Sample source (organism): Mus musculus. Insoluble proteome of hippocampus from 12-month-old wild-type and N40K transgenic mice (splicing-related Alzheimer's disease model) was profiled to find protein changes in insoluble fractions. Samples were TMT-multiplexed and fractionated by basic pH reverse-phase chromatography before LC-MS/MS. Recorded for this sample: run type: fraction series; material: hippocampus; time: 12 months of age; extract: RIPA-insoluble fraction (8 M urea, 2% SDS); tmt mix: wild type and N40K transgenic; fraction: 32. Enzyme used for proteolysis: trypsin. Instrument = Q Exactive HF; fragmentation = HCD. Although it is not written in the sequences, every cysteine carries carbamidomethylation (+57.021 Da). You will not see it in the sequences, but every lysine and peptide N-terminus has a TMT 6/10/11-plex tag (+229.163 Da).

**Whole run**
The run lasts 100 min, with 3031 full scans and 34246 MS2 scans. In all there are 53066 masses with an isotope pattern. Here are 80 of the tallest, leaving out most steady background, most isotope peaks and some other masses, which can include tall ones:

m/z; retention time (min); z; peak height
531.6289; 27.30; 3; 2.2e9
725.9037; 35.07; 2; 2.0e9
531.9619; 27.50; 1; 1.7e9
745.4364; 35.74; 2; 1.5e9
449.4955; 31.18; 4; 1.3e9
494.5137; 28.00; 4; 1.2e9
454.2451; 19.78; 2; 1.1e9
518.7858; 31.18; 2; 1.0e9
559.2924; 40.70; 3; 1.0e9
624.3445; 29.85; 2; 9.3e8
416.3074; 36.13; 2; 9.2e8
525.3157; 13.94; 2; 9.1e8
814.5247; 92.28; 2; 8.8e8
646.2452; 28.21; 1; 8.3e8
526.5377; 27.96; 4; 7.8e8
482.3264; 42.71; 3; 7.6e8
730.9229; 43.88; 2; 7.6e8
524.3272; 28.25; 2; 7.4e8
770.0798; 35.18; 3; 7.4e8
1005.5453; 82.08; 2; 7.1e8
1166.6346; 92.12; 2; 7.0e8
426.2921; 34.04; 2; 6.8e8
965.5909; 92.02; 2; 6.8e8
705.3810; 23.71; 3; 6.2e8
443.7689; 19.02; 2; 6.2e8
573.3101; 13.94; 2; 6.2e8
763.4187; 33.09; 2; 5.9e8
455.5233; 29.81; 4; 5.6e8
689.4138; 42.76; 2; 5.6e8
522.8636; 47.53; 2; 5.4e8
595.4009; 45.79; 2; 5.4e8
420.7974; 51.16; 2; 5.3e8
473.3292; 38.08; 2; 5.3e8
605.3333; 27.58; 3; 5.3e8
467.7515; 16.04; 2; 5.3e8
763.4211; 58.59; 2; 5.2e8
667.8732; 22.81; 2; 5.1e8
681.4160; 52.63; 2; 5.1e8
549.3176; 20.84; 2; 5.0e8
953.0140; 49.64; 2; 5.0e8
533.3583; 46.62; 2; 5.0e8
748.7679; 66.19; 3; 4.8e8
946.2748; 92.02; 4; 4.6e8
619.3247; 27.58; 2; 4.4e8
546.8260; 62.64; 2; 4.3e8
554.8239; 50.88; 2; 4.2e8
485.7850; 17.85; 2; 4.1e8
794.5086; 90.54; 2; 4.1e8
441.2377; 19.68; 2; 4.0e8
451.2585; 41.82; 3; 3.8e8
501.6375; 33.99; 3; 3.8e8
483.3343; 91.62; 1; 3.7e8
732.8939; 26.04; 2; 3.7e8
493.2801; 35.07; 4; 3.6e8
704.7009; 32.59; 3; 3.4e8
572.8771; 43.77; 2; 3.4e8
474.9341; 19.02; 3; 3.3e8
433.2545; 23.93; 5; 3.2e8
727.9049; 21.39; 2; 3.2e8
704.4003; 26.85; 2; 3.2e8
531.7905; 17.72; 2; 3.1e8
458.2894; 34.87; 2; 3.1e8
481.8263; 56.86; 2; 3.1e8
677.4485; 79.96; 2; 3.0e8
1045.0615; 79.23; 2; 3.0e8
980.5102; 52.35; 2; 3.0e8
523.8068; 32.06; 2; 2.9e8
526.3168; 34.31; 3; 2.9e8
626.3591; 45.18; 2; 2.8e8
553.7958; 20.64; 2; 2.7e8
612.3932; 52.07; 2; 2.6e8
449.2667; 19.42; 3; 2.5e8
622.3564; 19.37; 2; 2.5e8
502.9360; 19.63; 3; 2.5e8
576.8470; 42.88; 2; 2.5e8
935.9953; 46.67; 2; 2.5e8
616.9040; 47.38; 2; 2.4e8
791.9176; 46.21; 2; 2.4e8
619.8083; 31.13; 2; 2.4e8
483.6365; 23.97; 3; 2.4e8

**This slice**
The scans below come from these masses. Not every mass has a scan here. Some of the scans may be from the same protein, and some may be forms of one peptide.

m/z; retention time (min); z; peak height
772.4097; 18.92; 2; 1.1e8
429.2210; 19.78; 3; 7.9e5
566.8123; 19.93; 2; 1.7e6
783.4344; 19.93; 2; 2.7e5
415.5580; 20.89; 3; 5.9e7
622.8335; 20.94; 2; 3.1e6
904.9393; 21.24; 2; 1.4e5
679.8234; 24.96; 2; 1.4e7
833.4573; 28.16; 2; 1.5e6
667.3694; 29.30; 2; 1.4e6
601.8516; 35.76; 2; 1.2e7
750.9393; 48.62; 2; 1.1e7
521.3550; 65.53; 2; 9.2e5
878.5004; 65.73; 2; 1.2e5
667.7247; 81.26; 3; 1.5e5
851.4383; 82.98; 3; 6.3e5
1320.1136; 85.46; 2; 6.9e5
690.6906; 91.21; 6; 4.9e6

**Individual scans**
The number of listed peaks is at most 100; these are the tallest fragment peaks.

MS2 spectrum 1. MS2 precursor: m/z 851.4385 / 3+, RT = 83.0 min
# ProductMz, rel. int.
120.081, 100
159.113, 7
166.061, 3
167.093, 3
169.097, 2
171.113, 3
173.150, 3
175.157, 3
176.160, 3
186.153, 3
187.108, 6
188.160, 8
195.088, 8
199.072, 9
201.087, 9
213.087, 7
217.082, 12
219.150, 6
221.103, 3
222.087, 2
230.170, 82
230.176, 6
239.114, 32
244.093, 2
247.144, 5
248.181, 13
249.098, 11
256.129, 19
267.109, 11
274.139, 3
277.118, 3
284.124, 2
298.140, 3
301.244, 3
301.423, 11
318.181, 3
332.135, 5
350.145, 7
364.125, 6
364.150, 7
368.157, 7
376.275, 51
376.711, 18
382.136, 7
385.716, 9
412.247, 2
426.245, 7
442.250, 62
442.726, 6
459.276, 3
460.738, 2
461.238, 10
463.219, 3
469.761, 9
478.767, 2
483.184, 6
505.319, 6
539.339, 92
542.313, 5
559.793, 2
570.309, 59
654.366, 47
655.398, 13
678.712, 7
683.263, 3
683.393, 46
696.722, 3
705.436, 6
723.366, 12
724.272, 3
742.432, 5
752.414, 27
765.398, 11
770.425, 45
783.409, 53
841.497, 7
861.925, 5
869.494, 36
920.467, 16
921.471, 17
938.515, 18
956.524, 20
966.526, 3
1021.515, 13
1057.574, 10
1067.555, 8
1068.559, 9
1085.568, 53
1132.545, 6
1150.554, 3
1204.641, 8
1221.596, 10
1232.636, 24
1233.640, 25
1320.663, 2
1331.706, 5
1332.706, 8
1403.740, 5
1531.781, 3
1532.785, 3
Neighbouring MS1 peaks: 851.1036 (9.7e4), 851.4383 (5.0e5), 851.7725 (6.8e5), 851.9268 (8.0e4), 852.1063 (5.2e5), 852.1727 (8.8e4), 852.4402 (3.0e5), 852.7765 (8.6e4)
Best hit: PDQISVSEFVAETHEDYK
How sure: firm
Fragment ions:
120.08 imm. F
159.11 internal SV-CO
169.10 internal SV-H2O
171.11 internal VA
187.11 internal SV
199.07 internal SE-H2O
201.09 internal AE
217.08 internal SE
219.15 internal FV-CO
221.10 internal TH-H2O
230.17 cleaved tag
239.11 internal TH
244.09 internal DQ
247.14 internal FV
249.10 internal HE-H2O
256.13 internal SVS-H2O
267.11 internal HE
274.14 internal SVS
277.12 internal EF
318.18 internal FVA
350.15 internal ETH-H2O
364.13 internal HED-H2O
364.15 internal SEF
368.16 internal ETH
376.28 y1
382.14 internal HED
442.25 b2
460.74 y5(2+)
463.22 internal VSEF
483.18 internal THED
539.34 y2
542.31 a3
570.31 b3
654.37 y3
655.40 a4
683.39 b4
742.43 a5
752.41 b5-H2O
765.40 y4-H2O
770.43 b5
783.41 y4
841.50 a6
869.49 b6
920.47 y5
921.47 y5 isotope
938.52 b7-H2O
956.52 b7
1021.52 y6
1057.57 a8
1067.56 b8-H2O
1068.56 b8-H2O isotope
1085.57 b8
1132.55 y7-H2O
1150.55 y7
1204.64 a9
1221.60 y8
1232.64 b9
1233.64 b9 isotope
1320.66 y9
1331.71 b10
1332.71 b10 isotope
1531.78 b12
1532.79 b12 isotope

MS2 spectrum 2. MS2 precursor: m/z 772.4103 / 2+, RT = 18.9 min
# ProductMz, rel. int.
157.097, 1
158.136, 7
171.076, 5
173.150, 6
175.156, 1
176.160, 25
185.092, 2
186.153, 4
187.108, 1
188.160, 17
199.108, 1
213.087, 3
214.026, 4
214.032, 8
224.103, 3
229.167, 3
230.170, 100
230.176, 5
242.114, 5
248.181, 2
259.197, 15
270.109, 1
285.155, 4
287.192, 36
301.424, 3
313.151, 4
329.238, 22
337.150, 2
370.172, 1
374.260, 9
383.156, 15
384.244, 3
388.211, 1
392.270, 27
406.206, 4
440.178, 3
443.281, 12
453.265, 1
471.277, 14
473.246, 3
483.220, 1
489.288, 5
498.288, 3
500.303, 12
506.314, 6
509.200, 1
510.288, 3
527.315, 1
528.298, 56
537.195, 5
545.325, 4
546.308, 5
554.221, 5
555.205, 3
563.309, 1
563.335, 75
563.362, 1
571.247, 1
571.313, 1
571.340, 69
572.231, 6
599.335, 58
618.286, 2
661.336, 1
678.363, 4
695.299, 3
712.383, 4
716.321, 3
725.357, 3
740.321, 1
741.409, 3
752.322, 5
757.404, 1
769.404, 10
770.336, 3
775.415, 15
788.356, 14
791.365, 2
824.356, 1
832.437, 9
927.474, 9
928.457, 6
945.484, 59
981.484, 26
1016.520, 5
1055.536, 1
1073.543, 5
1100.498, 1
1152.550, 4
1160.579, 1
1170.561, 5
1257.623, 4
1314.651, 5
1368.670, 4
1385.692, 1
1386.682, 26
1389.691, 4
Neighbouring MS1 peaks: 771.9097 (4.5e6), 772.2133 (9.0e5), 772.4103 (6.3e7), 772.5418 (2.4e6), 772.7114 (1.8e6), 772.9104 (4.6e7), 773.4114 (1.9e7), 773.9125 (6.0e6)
Best hit: not identified

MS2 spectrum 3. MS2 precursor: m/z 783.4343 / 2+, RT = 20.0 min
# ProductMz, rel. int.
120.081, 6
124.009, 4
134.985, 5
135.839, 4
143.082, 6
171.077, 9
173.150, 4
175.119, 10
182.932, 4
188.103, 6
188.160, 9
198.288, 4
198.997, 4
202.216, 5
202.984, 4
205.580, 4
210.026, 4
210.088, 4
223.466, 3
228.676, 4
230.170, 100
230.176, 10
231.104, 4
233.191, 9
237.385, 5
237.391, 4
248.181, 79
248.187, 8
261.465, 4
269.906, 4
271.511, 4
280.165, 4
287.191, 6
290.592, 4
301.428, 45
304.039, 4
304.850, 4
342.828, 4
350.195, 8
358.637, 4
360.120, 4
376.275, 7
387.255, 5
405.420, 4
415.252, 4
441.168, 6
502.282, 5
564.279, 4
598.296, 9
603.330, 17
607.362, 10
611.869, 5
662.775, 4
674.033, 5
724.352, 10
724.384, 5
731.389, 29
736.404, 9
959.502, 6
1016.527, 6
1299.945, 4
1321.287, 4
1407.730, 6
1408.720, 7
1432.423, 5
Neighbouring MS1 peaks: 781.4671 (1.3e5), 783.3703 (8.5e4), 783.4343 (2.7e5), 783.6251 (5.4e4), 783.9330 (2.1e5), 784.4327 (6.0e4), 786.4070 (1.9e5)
Best hit: GQSTQVEGSSK
How sure: firm
Fragment ions:
230.17 cleaved tag
287.19 b1
376.28 y1
387.26 a2
415.25 b2
502.28 b3
603.33 b4
607.36 y4
731.39 b5
736.40 y5
959.50 b7
1016.53 b8

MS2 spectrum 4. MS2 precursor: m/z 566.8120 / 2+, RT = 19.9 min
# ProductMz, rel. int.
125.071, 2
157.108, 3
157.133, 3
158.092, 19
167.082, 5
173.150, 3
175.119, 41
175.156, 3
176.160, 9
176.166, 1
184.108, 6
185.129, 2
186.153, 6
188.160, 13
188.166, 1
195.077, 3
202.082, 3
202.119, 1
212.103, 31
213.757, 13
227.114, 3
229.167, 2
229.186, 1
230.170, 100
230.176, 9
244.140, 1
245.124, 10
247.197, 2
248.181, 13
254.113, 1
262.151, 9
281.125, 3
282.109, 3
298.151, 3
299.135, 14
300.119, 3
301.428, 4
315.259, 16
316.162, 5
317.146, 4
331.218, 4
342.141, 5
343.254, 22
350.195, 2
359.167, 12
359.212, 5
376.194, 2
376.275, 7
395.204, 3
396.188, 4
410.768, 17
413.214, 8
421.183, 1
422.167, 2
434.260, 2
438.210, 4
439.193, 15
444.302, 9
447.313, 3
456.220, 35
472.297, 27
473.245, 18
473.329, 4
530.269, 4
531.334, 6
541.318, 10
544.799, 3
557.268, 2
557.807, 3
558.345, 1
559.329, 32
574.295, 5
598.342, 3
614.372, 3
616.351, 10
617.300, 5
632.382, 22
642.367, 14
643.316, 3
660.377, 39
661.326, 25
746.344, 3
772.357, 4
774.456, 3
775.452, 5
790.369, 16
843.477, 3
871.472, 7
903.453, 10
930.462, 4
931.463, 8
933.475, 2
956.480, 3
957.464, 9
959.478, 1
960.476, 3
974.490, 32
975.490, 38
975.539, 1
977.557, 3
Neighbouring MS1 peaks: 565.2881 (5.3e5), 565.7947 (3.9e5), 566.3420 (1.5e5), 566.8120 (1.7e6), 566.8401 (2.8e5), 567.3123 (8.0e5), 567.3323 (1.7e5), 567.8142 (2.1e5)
Best hit: LESTPNSR
How sure: firm
Fragment ions:
157.11 y1-H2O
158.09 y1-NH3
175.12 y1
184.11 internal PN-CO
202.08 internal NS
212.10 internal PN
230.17 cleaved tag
244.14 y2-H2O
245.12 y2-NH3
262.15 y2
281.13 internal PNS-H2O
299.14 internal PNS
315.26 a1
343.25 b1
359.17 y3-NH3
376.19 y3
444.30 a2
456.22 y4-NH3
472.30 b2
473.25 y4
531.33 a3
541.32 b3-H2O
557.27 y5-NH3
557.81 parent-H2O(2+)
559.33 b3
574.30 y5
632.38 a4
642.37 b4-H2O
643.32 y6-H2O
660.38 b4
661.33 y6
772.36 y7-H2O
790.37 y7
843.48 a6
871.47 b6

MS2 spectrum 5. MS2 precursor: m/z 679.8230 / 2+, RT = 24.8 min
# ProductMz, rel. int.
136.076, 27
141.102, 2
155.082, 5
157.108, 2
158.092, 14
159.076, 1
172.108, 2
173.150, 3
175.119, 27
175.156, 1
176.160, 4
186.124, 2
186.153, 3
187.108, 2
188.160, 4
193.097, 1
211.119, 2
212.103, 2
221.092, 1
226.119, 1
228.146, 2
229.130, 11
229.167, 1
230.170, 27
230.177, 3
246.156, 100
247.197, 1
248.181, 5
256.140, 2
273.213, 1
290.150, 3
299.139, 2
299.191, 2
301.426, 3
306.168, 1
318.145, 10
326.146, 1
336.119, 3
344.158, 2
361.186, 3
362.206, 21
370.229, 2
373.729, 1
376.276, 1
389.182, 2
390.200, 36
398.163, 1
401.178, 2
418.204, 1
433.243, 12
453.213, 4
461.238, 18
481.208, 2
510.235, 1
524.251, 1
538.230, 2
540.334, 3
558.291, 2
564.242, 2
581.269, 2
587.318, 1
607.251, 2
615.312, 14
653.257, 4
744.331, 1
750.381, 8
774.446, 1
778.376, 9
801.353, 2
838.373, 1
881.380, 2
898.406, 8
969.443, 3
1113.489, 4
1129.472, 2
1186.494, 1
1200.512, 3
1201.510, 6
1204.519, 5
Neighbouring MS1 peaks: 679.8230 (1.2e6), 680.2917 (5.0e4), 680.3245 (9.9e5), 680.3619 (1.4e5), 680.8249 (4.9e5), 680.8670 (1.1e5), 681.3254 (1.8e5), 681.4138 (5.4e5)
Best hit: CAPGYYGDAR
How sure: firm
Fragment ions:
136.08 imm. Y
155.08 internal PG
157.11 y1-H2O
158.09 y1-NH3
175.12 y1
193.10 internal GY-CO
221.09 internal GY
226.12 internal APG
228.15 y2-H2O
229.13 y2-NH3
230.17 cleaved tag
246.16 y2
318.15 internal PGY
336.12 internal YGD
344.16 y3-NH3
361.19 y3
362.21 a1
389.18 internal APGY
390.20 b1
401.18 y7(2+)
418.20 y4
433.24 a2
461.24 b2
481.21 internal PGYY
538.23 internal PGYYG
558.29 b3
564.24 y5-NH3
581.27 y5
587.32 a4
615.31 b4
653.26 internal PGYYGD
744.33 y6
750.38 a5
778.38 b5
801.35 y7
881.38 y8-NH3
898.41 y8
969.44 y9
1113.49 b8

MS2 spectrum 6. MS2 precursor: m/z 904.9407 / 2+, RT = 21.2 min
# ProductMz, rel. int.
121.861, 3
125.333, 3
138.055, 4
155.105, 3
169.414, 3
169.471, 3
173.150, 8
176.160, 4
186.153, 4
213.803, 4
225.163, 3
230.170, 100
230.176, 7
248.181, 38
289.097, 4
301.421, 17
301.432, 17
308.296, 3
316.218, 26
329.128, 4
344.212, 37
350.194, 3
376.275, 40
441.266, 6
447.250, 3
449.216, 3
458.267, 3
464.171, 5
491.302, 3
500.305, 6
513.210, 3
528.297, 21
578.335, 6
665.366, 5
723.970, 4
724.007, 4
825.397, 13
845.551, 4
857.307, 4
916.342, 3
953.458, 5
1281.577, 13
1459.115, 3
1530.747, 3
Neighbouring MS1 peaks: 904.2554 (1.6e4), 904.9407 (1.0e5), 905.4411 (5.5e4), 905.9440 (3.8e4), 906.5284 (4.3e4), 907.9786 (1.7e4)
Best hit: NPSPACQCSSDK
How sure: firm
Fragment ions:
230.17 cleaved tag
316.22 a1
329.13 internal PAC
344.21 b1
376.28 y1
441.27 b2
491.30 y2
500.31 a3
513.21 internal PSPAC
528.30 b3
578.34 y3
665.37 y4
825.40 y5
953.46 y6
1281.58 y9

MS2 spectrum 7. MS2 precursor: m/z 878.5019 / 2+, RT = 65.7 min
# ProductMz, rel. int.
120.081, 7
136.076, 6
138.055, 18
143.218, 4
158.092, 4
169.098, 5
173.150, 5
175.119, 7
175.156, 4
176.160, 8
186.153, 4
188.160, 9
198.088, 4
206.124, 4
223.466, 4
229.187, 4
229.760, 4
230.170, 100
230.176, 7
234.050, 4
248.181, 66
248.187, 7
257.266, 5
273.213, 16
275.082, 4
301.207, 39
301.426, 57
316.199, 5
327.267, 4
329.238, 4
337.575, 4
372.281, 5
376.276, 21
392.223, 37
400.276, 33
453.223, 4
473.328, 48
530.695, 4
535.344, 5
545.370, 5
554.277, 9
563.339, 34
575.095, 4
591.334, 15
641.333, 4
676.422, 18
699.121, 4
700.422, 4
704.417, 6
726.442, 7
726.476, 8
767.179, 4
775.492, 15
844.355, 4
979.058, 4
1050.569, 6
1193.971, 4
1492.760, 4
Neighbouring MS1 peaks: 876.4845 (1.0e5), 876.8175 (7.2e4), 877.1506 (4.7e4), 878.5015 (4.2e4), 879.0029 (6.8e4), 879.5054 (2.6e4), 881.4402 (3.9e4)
Best hit: AVYLVCNYAPK
How sure: firm
Fragment ions:
136.08 imm. Y
230.17 cleaved tag
273.21 a1
301.21 b1
372.28 a2
376.28 y1
400.28 b2
473.33 y2
535.34 a3
563.34 b3
676.42 b4
775.49 b5

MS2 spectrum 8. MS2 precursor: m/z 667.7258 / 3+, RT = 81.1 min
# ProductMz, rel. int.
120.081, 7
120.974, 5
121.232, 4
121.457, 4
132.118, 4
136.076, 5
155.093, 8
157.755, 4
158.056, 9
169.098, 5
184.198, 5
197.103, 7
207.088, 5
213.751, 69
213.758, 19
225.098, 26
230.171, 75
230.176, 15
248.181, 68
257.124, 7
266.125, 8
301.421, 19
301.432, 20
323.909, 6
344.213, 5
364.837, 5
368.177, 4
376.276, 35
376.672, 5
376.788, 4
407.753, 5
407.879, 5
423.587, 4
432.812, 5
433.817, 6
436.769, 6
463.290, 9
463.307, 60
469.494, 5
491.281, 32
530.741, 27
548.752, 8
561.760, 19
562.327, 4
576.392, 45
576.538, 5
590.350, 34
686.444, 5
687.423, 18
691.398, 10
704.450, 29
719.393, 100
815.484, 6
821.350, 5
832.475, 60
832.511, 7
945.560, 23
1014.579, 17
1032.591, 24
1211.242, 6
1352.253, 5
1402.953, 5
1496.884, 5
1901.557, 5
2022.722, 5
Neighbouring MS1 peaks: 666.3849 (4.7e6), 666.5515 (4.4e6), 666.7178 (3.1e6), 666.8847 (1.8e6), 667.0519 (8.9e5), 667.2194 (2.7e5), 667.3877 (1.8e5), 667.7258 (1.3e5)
Best hit: NFVELISHQQLSK
How sure: firm
Fragment ions:
120.08 imm. F
197.10 internal SH-CO
207.09 internal SH-H2O
225.10 internal SH
230.17 cleaved tag
257.12 internal QQ
266.13 internal HQ
344.21 b1
376.28 y1
407.75 y5-H2O(2+)
463.29 a2
463.31 y2
491.28 b2
576.39 y3
590.35 b3
686.44 y4-H2O
687.42 y4-NH3
691.40 a4
704.45 y4
719.39 b4
815.48 y5-NH3
832.48 b5
832.51 y5
945.56 b6
1014.58 b7-H2O
1032.59 b7

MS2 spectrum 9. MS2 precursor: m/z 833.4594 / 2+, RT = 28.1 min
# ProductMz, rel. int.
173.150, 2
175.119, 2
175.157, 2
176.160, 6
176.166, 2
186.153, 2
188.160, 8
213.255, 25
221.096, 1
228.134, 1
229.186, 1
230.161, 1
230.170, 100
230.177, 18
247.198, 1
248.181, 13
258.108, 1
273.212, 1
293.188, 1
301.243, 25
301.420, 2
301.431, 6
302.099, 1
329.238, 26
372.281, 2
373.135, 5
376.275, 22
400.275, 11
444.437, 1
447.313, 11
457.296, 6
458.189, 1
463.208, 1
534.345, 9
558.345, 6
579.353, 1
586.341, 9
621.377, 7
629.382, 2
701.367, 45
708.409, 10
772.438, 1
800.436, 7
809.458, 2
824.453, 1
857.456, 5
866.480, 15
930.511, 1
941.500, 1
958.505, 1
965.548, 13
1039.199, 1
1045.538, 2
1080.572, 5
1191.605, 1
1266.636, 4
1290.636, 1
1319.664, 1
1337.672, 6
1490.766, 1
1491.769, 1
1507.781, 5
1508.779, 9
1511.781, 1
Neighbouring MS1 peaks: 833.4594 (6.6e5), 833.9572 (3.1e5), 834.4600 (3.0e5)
Best hit: VAGEDVGTSSSAK
How sure: firm
Fragment ions:
230.17 cleaved tag
258.11 internal AGE
301.24 a1
302.10 internal GED
329.24 b1
372.28 a2
373.14 internal AGED
376.28 y1
400.28 b2
447.31 y2
457.30 b3
534.35 y3
558.35 a4
586.34 b4
621.38 y4
701.37 b5
708.41 y5
772.44 a6
800.44 b6
809.46 y6
824.45 parent-H2O(2+)
857.46 b7
866.48 y7
930.51 a8
958.51 b8
965.55 y8
1045.54 b9
1080.57 y9
1191.61 y10-H2O
1266.64 y11
1290.64 b12
1319.66 y12-H2O
1337.67 y12

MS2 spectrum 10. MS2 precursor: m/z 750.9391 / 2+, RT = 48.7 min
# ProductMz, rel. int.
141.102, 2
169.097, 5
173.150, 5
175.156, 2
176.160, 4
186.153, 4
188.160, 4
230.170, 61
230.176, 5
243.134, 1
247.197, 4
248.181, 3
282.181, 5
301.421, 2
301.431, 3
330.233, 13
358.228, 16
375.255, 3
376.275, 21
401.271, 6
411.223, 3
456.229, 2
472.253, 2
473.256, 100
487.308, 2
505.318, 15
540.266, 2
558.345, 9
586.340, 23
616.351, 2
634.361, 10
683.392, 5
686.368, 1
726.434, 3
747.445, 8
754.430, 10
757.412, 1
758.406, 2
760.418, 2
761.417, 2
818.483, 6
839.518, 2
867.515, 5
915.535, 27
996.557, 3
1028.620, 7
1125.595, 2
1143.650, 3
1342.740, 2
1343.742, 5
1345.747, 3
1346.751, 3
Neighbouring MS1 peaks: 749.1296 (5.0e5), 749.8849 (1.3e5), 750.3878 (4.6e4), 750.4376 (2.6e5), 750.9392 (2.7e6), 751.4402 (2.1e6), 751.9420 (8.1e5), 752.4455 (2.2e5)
Best hit: QDLPALEEK
How sure: firm
Fragment ions:
141.10 internal PA-CO
169.10 internal PA
230.17 cleaved tag
243.13 internal LE
282.18 internal LPA
330.23 a1
358.23 b1
376.28 y1
411.22 internal PALE
456.23 b2-NH3
473.26 b2
487.31 y2-H2O
505.32 y2
540.27 internal PALEE
558.35 a3
586.34 b3
616.35 y3-H2O
634.36 y3
683.39 b4
726.43 a5
747.45 y4
754.43 b5
818.48 y5
839.52 a6
867.52 b6
915.54 y6
996.56 b7
1028.62 y7
1125.60 b8
1143.65 y8

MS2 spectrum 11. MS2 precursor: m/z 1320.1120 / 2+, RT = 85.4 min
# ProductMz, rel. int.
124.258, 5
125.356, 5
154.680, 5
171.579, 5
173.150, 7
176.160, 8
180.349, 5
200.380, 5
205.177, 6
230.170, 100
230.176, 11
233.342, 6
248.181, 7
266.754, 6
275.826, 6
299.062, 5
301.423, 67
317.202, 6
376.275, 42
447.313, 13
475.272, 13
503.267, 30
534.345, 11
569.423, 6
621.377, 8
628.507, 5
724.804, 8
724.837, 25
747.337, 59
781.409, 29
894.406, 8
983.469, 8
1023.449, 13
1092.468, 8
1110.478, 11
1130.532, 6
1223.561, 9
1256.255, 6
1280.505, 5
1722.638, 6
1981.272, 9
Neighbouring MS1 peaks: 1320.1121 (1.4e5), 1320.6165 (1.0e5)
Best hit: SGEEDFESLASQFSDCSSAK
How sure: firm
Fragment ions:
230.17 cleaved tag
317.20 b1
376.28 y1
447.31 y2
475.27 a3
503.27 b3
534.35 y3
621.38 y4
747.34 b5
781.41 y5
894.41 b6
983.47 y7
1023.45 b7
1092.47 b8-H2O
1110.48 b8
1130.53 y8
1223.56 b9

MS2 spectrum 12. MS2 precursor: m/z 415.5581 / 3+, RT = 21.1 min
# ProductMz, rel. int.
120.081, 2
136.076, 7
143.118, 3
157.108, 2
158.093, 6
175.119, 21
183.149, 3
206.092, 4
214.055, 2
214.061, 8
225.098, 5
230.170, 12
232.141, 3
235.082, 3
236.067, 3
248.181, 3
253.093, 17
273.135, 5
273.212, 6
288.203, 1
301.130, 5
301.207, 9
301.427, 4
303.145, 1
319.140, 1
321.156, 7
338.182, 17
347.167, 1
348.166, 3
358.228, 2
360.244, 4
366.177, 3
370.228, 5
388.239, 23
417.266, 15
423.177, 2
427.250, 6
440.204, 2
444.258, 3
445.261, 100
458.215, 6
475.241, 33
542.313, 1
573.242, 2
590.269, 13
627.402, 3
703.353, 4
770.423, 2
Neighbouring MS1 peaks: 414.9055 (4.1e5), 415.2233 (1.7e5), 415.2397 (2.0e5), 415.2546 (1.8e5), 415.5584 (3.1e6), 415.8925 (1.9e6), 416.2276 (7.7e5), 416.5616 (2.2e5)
Best hit: ASGPIDHYR
How sure: firm
Fragment ions:
136.08 imm. Y
157.11 y1-H2O
158.09 y1-NH3
175.12 y1
225.10 internal DH-CO
230.17 cleaved tag
253.09 internal DH
273.14 internal HY-CO
273.21 a1
301.13 internal HY
301.21 b1
321.16 y2-NH3
338.18 y2
360.24 a2
366.18 internal IDH
370.23 b2-H2O
388.24 b2
417.27 a3
427.25 b3-H2O
445.26 b3
458.22 y3-NH3
475.24 y3
542.31 b4
573.24 y4-NH3
590.27 y4
703.35 y5
770.42 b6

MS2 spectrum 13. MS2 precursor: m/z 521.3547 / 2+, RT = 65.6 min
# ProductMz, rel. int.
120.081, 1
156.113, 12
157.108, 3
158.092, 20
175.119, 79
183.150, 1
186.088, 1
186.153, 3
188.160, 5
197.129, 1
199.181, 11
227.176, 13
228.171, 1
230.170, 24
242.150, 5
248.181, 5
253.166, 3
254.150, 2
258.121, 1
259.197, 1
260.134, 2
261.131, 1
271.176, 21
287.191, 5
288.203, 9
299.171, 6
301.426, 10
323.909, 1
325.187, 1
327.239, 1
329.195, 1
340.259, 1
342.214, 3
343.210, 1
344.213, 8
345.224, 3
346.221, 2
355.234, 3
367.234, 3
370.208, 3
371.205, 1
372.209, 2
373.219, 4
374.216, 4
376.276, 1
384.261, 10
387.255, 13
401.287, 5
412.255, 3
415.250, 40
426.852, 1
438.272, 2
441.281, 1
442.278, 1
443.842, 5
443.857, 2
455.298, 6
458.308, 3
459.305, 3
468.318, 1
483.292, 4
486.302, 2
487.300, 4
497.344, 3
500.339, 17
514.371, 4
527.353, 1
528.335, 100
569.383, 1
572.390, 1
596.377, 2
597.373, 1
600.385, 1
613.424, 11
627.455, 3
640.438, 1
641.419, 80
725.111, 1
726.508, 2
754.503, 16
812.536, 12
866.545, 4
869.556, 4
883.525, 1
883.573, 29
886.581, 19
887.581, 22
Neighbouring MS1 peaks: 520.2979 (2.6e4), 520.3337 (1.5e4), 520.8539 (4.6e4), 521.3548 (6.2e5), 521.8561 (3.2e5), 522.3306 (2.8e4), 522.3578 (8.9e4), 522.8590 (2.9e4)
Best hit: GGALLLLR
How sure: firm
Fragment ions:
157.11 y1-H2O
158.09 y1-NH3
175.12 y1
199.18 internal LL-CO
227.18 internal LL
230.17 cleaved tag
242.15 internal GAL
259.20 a1
271.18 y2-NH3
287.19 b1
288.20 y2
340.26 internal LLL
344.21 b2
355.23 internal GALL
384.26 y3-NH3
387.26 a3
401.29 y3
415.25 b3
497.34 y4-NH3
500.34 a4
514.37 y4
528.34 b4
613.42 a5
627.46 y5
641.42 b5
726.51 a6
754.50 b6

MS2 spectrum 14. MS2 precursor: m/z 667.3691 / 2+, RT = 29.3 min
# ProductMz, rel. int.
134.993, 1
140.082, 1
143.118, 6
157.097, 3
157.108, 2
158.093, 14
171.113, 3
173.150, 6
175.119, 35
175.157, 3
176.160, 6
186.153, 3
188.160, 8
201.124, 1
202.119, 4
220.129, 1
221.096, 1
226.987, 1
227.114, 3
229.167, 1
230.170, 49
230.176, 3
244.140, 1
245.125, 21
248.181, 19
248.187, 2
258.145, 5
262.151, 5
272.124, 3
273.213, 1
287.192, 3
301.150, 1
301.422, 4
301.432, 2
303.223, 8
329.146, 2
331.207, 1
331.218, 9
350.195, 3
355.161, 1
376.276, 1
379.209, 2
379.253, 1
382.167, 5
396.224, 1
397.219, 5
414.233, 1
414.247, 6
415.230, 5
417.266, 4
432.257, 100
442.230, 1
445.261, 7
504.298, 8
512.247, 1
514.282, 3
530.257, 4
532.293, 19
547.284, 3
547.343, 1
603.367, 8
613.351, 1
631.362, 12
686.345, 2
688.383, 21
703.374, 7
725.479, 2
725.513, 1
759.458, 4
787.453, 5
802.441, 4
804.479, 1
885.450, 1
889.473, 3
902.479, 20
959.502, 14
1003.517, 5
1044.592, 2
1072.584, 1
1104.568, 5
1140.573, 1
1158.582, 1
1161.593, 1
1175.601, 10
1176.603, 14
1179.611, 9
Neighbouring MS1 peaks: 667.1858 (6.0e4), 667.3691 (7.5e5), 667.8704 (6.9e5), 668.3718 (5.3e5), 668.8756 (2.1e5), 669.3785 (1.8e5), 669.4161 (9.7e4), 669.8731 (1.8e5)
Best hit: TNSVGVDGISR
How sure: firm
Fragment ions:
143.12 internal GI-CO
157.10 internal VG
157.11 y1-H2O
158.09 y1-NH3
171.11 internal GI
175.12 y1
201.12 internal IS
230.17 cleaved tag
244.14 y2-H2O
245.13 y2-NH3
258.15 internal GIS
262.15 y2
272.12 internal GVD
301.15 internal NSV
303.22 a1
329.15 internal GVDG
331.22 b1
414.25 y4-H2O
415.23 y4-NH3
417.27 a2
432.26 y4
445.26 b2
504.30 a3
514.28 b3-H2O
530.26 y5-NH3
532.29 b3
547.28 y5
603.37 a4
613.35 b4-H2O
631.36 b4
686.35 y7-NH3
688.38 b5
703.37 y7
759.46 a6
787.45 b6
802.44 y8
885.45 b7-NH3
889.47 y9
902.48 b7
959.50 b8
1003.52 y10
1044.59 a9
1072.58 b9

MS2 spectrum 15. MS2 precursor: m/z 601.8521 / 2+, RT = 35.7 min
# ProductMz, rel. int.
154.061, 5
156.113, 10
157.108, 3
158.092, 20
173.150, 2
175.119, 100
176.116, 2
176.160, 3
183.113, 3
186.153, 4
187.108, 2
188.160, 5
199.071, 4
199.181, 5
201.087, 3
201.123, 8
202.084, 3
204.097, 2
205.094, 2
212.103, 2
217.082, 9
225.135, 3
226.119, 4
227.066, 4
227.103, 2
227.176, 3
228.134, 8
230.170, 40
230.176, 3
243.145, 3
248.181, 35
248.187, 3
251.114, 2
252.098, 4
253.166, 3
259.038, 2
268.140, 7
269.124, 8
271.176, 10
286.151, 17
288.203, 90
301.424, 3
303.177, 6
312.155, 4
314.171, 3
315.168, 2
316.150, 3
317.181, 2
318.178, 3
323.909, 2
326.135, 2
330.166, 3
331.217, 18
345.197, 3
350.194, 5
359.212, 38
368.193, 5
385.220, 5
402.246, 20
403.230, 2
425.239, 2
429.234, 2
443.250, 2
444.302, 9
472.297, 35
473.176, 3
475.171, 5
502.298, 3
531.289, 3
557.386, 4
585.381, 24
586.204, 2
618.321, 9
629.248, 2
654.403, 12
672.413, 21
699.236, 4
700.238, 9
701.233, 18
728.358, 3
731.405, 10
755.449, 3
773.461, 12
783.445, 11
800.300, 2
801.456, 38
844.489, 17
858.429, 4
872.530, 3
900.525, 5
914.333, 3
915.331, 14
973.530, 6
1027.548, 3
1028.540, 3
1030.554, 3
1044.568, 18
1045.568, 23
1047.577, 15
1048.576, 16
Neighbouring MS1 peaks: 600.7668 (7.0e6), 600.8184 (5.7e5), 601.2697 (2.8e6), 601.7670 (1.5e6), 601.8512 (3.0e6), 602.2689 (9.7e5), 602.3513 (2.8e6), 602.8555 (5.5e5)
Best hit: EIISEVQR
How sure: firm
Fragment ions:
157.11 y1-H2O
158.09 y1-NH3
175.12 y1
183.11 internal IS-H2O
199.07 internal SE-H2O
199.18 internal II-CO
201.12 internal IS
217.08 internal SE
227.18 internal II
228.13 internal VQ
230.17 cleaved tag
286.15 y2-NH3
303.18 y2
312.16 internal ISE-H2O
316.15 internal SEV
330.17 internal ISE
331.22 a1
359.21 b1
385.22 y3-NH3
402.25 y3
429.23 internal ISEV
443.25 internal IISE
444.30 a2
472.30 b2
531.29 y4
557.39 a3
585.38 b3
618.32 y5
654.40 b4-H2O
672.41 b4
731.41 y6
773.46 a5
783.45 b5-H2O
801.46 b5
844.49 y7
872.53 a6
900.53 b6

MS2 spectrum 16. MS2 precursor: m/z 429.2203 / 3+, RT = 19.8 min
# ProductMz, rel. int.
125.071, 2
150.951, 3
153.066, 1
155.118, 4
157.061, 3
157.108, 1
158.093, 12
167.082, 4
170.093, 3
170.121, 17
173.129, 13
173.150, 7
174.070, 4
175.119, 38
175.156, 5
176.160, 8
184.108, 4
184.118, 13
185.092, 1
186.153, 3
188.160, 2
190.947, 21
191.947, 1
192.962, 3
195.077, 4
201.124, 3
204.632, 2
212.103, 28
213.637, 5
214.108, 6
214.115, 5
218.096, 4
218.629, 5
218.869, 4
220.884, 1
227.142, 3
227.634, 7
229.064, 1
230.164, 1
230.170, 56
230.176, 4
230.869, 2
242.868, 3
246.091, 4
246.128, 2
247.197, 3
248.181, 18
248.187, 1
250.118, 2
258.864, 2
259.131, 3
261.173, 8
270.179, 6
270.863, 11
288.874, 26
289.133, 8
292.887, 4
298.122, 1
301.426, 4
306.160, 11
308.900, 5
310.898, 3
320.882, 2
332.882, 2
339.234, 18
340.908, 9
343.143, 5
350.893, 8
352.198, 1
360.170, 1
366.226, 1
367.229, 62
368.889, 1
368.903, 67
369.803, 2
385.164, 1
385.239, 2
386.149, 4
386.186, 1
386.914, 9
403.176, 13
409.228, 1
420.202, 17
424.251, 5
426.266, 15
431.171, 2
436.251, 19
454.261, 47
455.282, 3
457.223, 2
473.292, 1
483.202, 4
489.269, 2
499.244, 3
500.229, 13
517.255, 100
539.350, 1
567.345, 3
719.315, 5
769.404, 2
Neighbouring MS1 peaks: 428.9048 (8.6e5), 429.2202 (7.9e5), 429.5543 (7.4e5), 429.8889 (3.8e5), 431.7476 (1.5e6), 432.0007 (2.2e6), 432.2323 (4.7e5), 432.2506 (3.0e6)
Best hit: HSLSDPNMR
How sure: good
Fragment ions:
157.11 y1-H2O
158.09 y1-NH3
173.13 internal SL-CO
175.12 y1
184.11 internal PN-CO
184.12 b1(2+)
201.12 internal SL
212.10 internal PN
218.10 internal NM-CO
218.63 b2-H2O(2+)
227.63 b2(2+)
230.17 cleaved tag
246.09 internal NM
259.13 y4(2+)
289.13 y2-NH3
306.16 y2
339.23 a1
343.14 internal PNM
367.23 b1
403.18 y3-NH3
420.20 y3
426.27 a2
436.25 b2-H2O
454.26 b2
499.24 y4-H2O
500.23 y4-NH3
517.26 y4
539.35 a3
567.35 b3
719.32 y6
769.40 b5

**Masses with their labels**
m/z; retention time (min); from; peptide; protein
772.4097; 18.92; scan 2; unlabelled; -
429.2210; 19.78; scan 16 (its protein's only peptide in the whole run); HSLSDPNMR; Nrbp2 (rests on one peptide)
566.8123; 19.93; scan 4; LESTPNSR; Kmt2a
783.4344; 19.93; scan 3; GQSTQVEGSSK; Kmt2a
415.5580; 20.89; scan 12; ASGPIDHYR; Tnr
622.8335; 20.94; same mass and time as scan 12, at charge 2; ASGPIDHYR; Tnr
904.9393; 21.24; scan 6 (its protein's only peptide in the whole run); NPSPACQCSSDK; Abca1 (rests on one peptide)
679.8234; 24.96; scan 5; CAPGYYGDAR; Lama4
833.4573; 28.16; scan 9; VAGEDVGTSSSAK; Kmt2a
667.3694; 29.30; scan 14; TNSVGVDGISR; Asap2
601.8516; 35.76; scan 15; EIISEVQR; Asap2
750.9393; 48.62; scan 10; QDLPALEEK; Hspa4
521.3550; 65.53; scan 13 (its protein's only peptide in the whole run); GGALLLLR; Taok2 (or a close relative) (rests on one peptide)
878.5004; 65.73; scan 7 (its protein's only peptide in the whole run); AVYLVCNYAPK; Pi15 (rests on one peptide)
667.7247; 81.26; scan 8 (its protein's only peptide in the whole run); NFVELISHQQLSK; Tex10 (rests on one peptide)
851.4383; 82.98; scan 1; PDQISVSEFVAETHEDYK; Asap2
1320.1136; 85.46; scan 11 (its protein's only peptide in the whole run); SGEEDFESLASQFSDCSSAK; Pin1 (rests on one peptide)
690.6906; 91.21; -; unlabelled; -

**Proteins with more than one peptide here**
- Scans 1, 14 and 15: 3 peptides of ArfGAP with SH3 domain, ankyrin repeat and PH domain 2 (Asap2, E9PX52). These scans cover residues 2-19, 422-429 and 807-817 of its 1000 residues.
- Scans 3, 4 and 9: 3 peptides of Histone-lysine N-methyltransferase 2A (Kmt2a, P55200). These scans cover residues 441-448, 913-925 and 2498-2508 of its 3966 residues.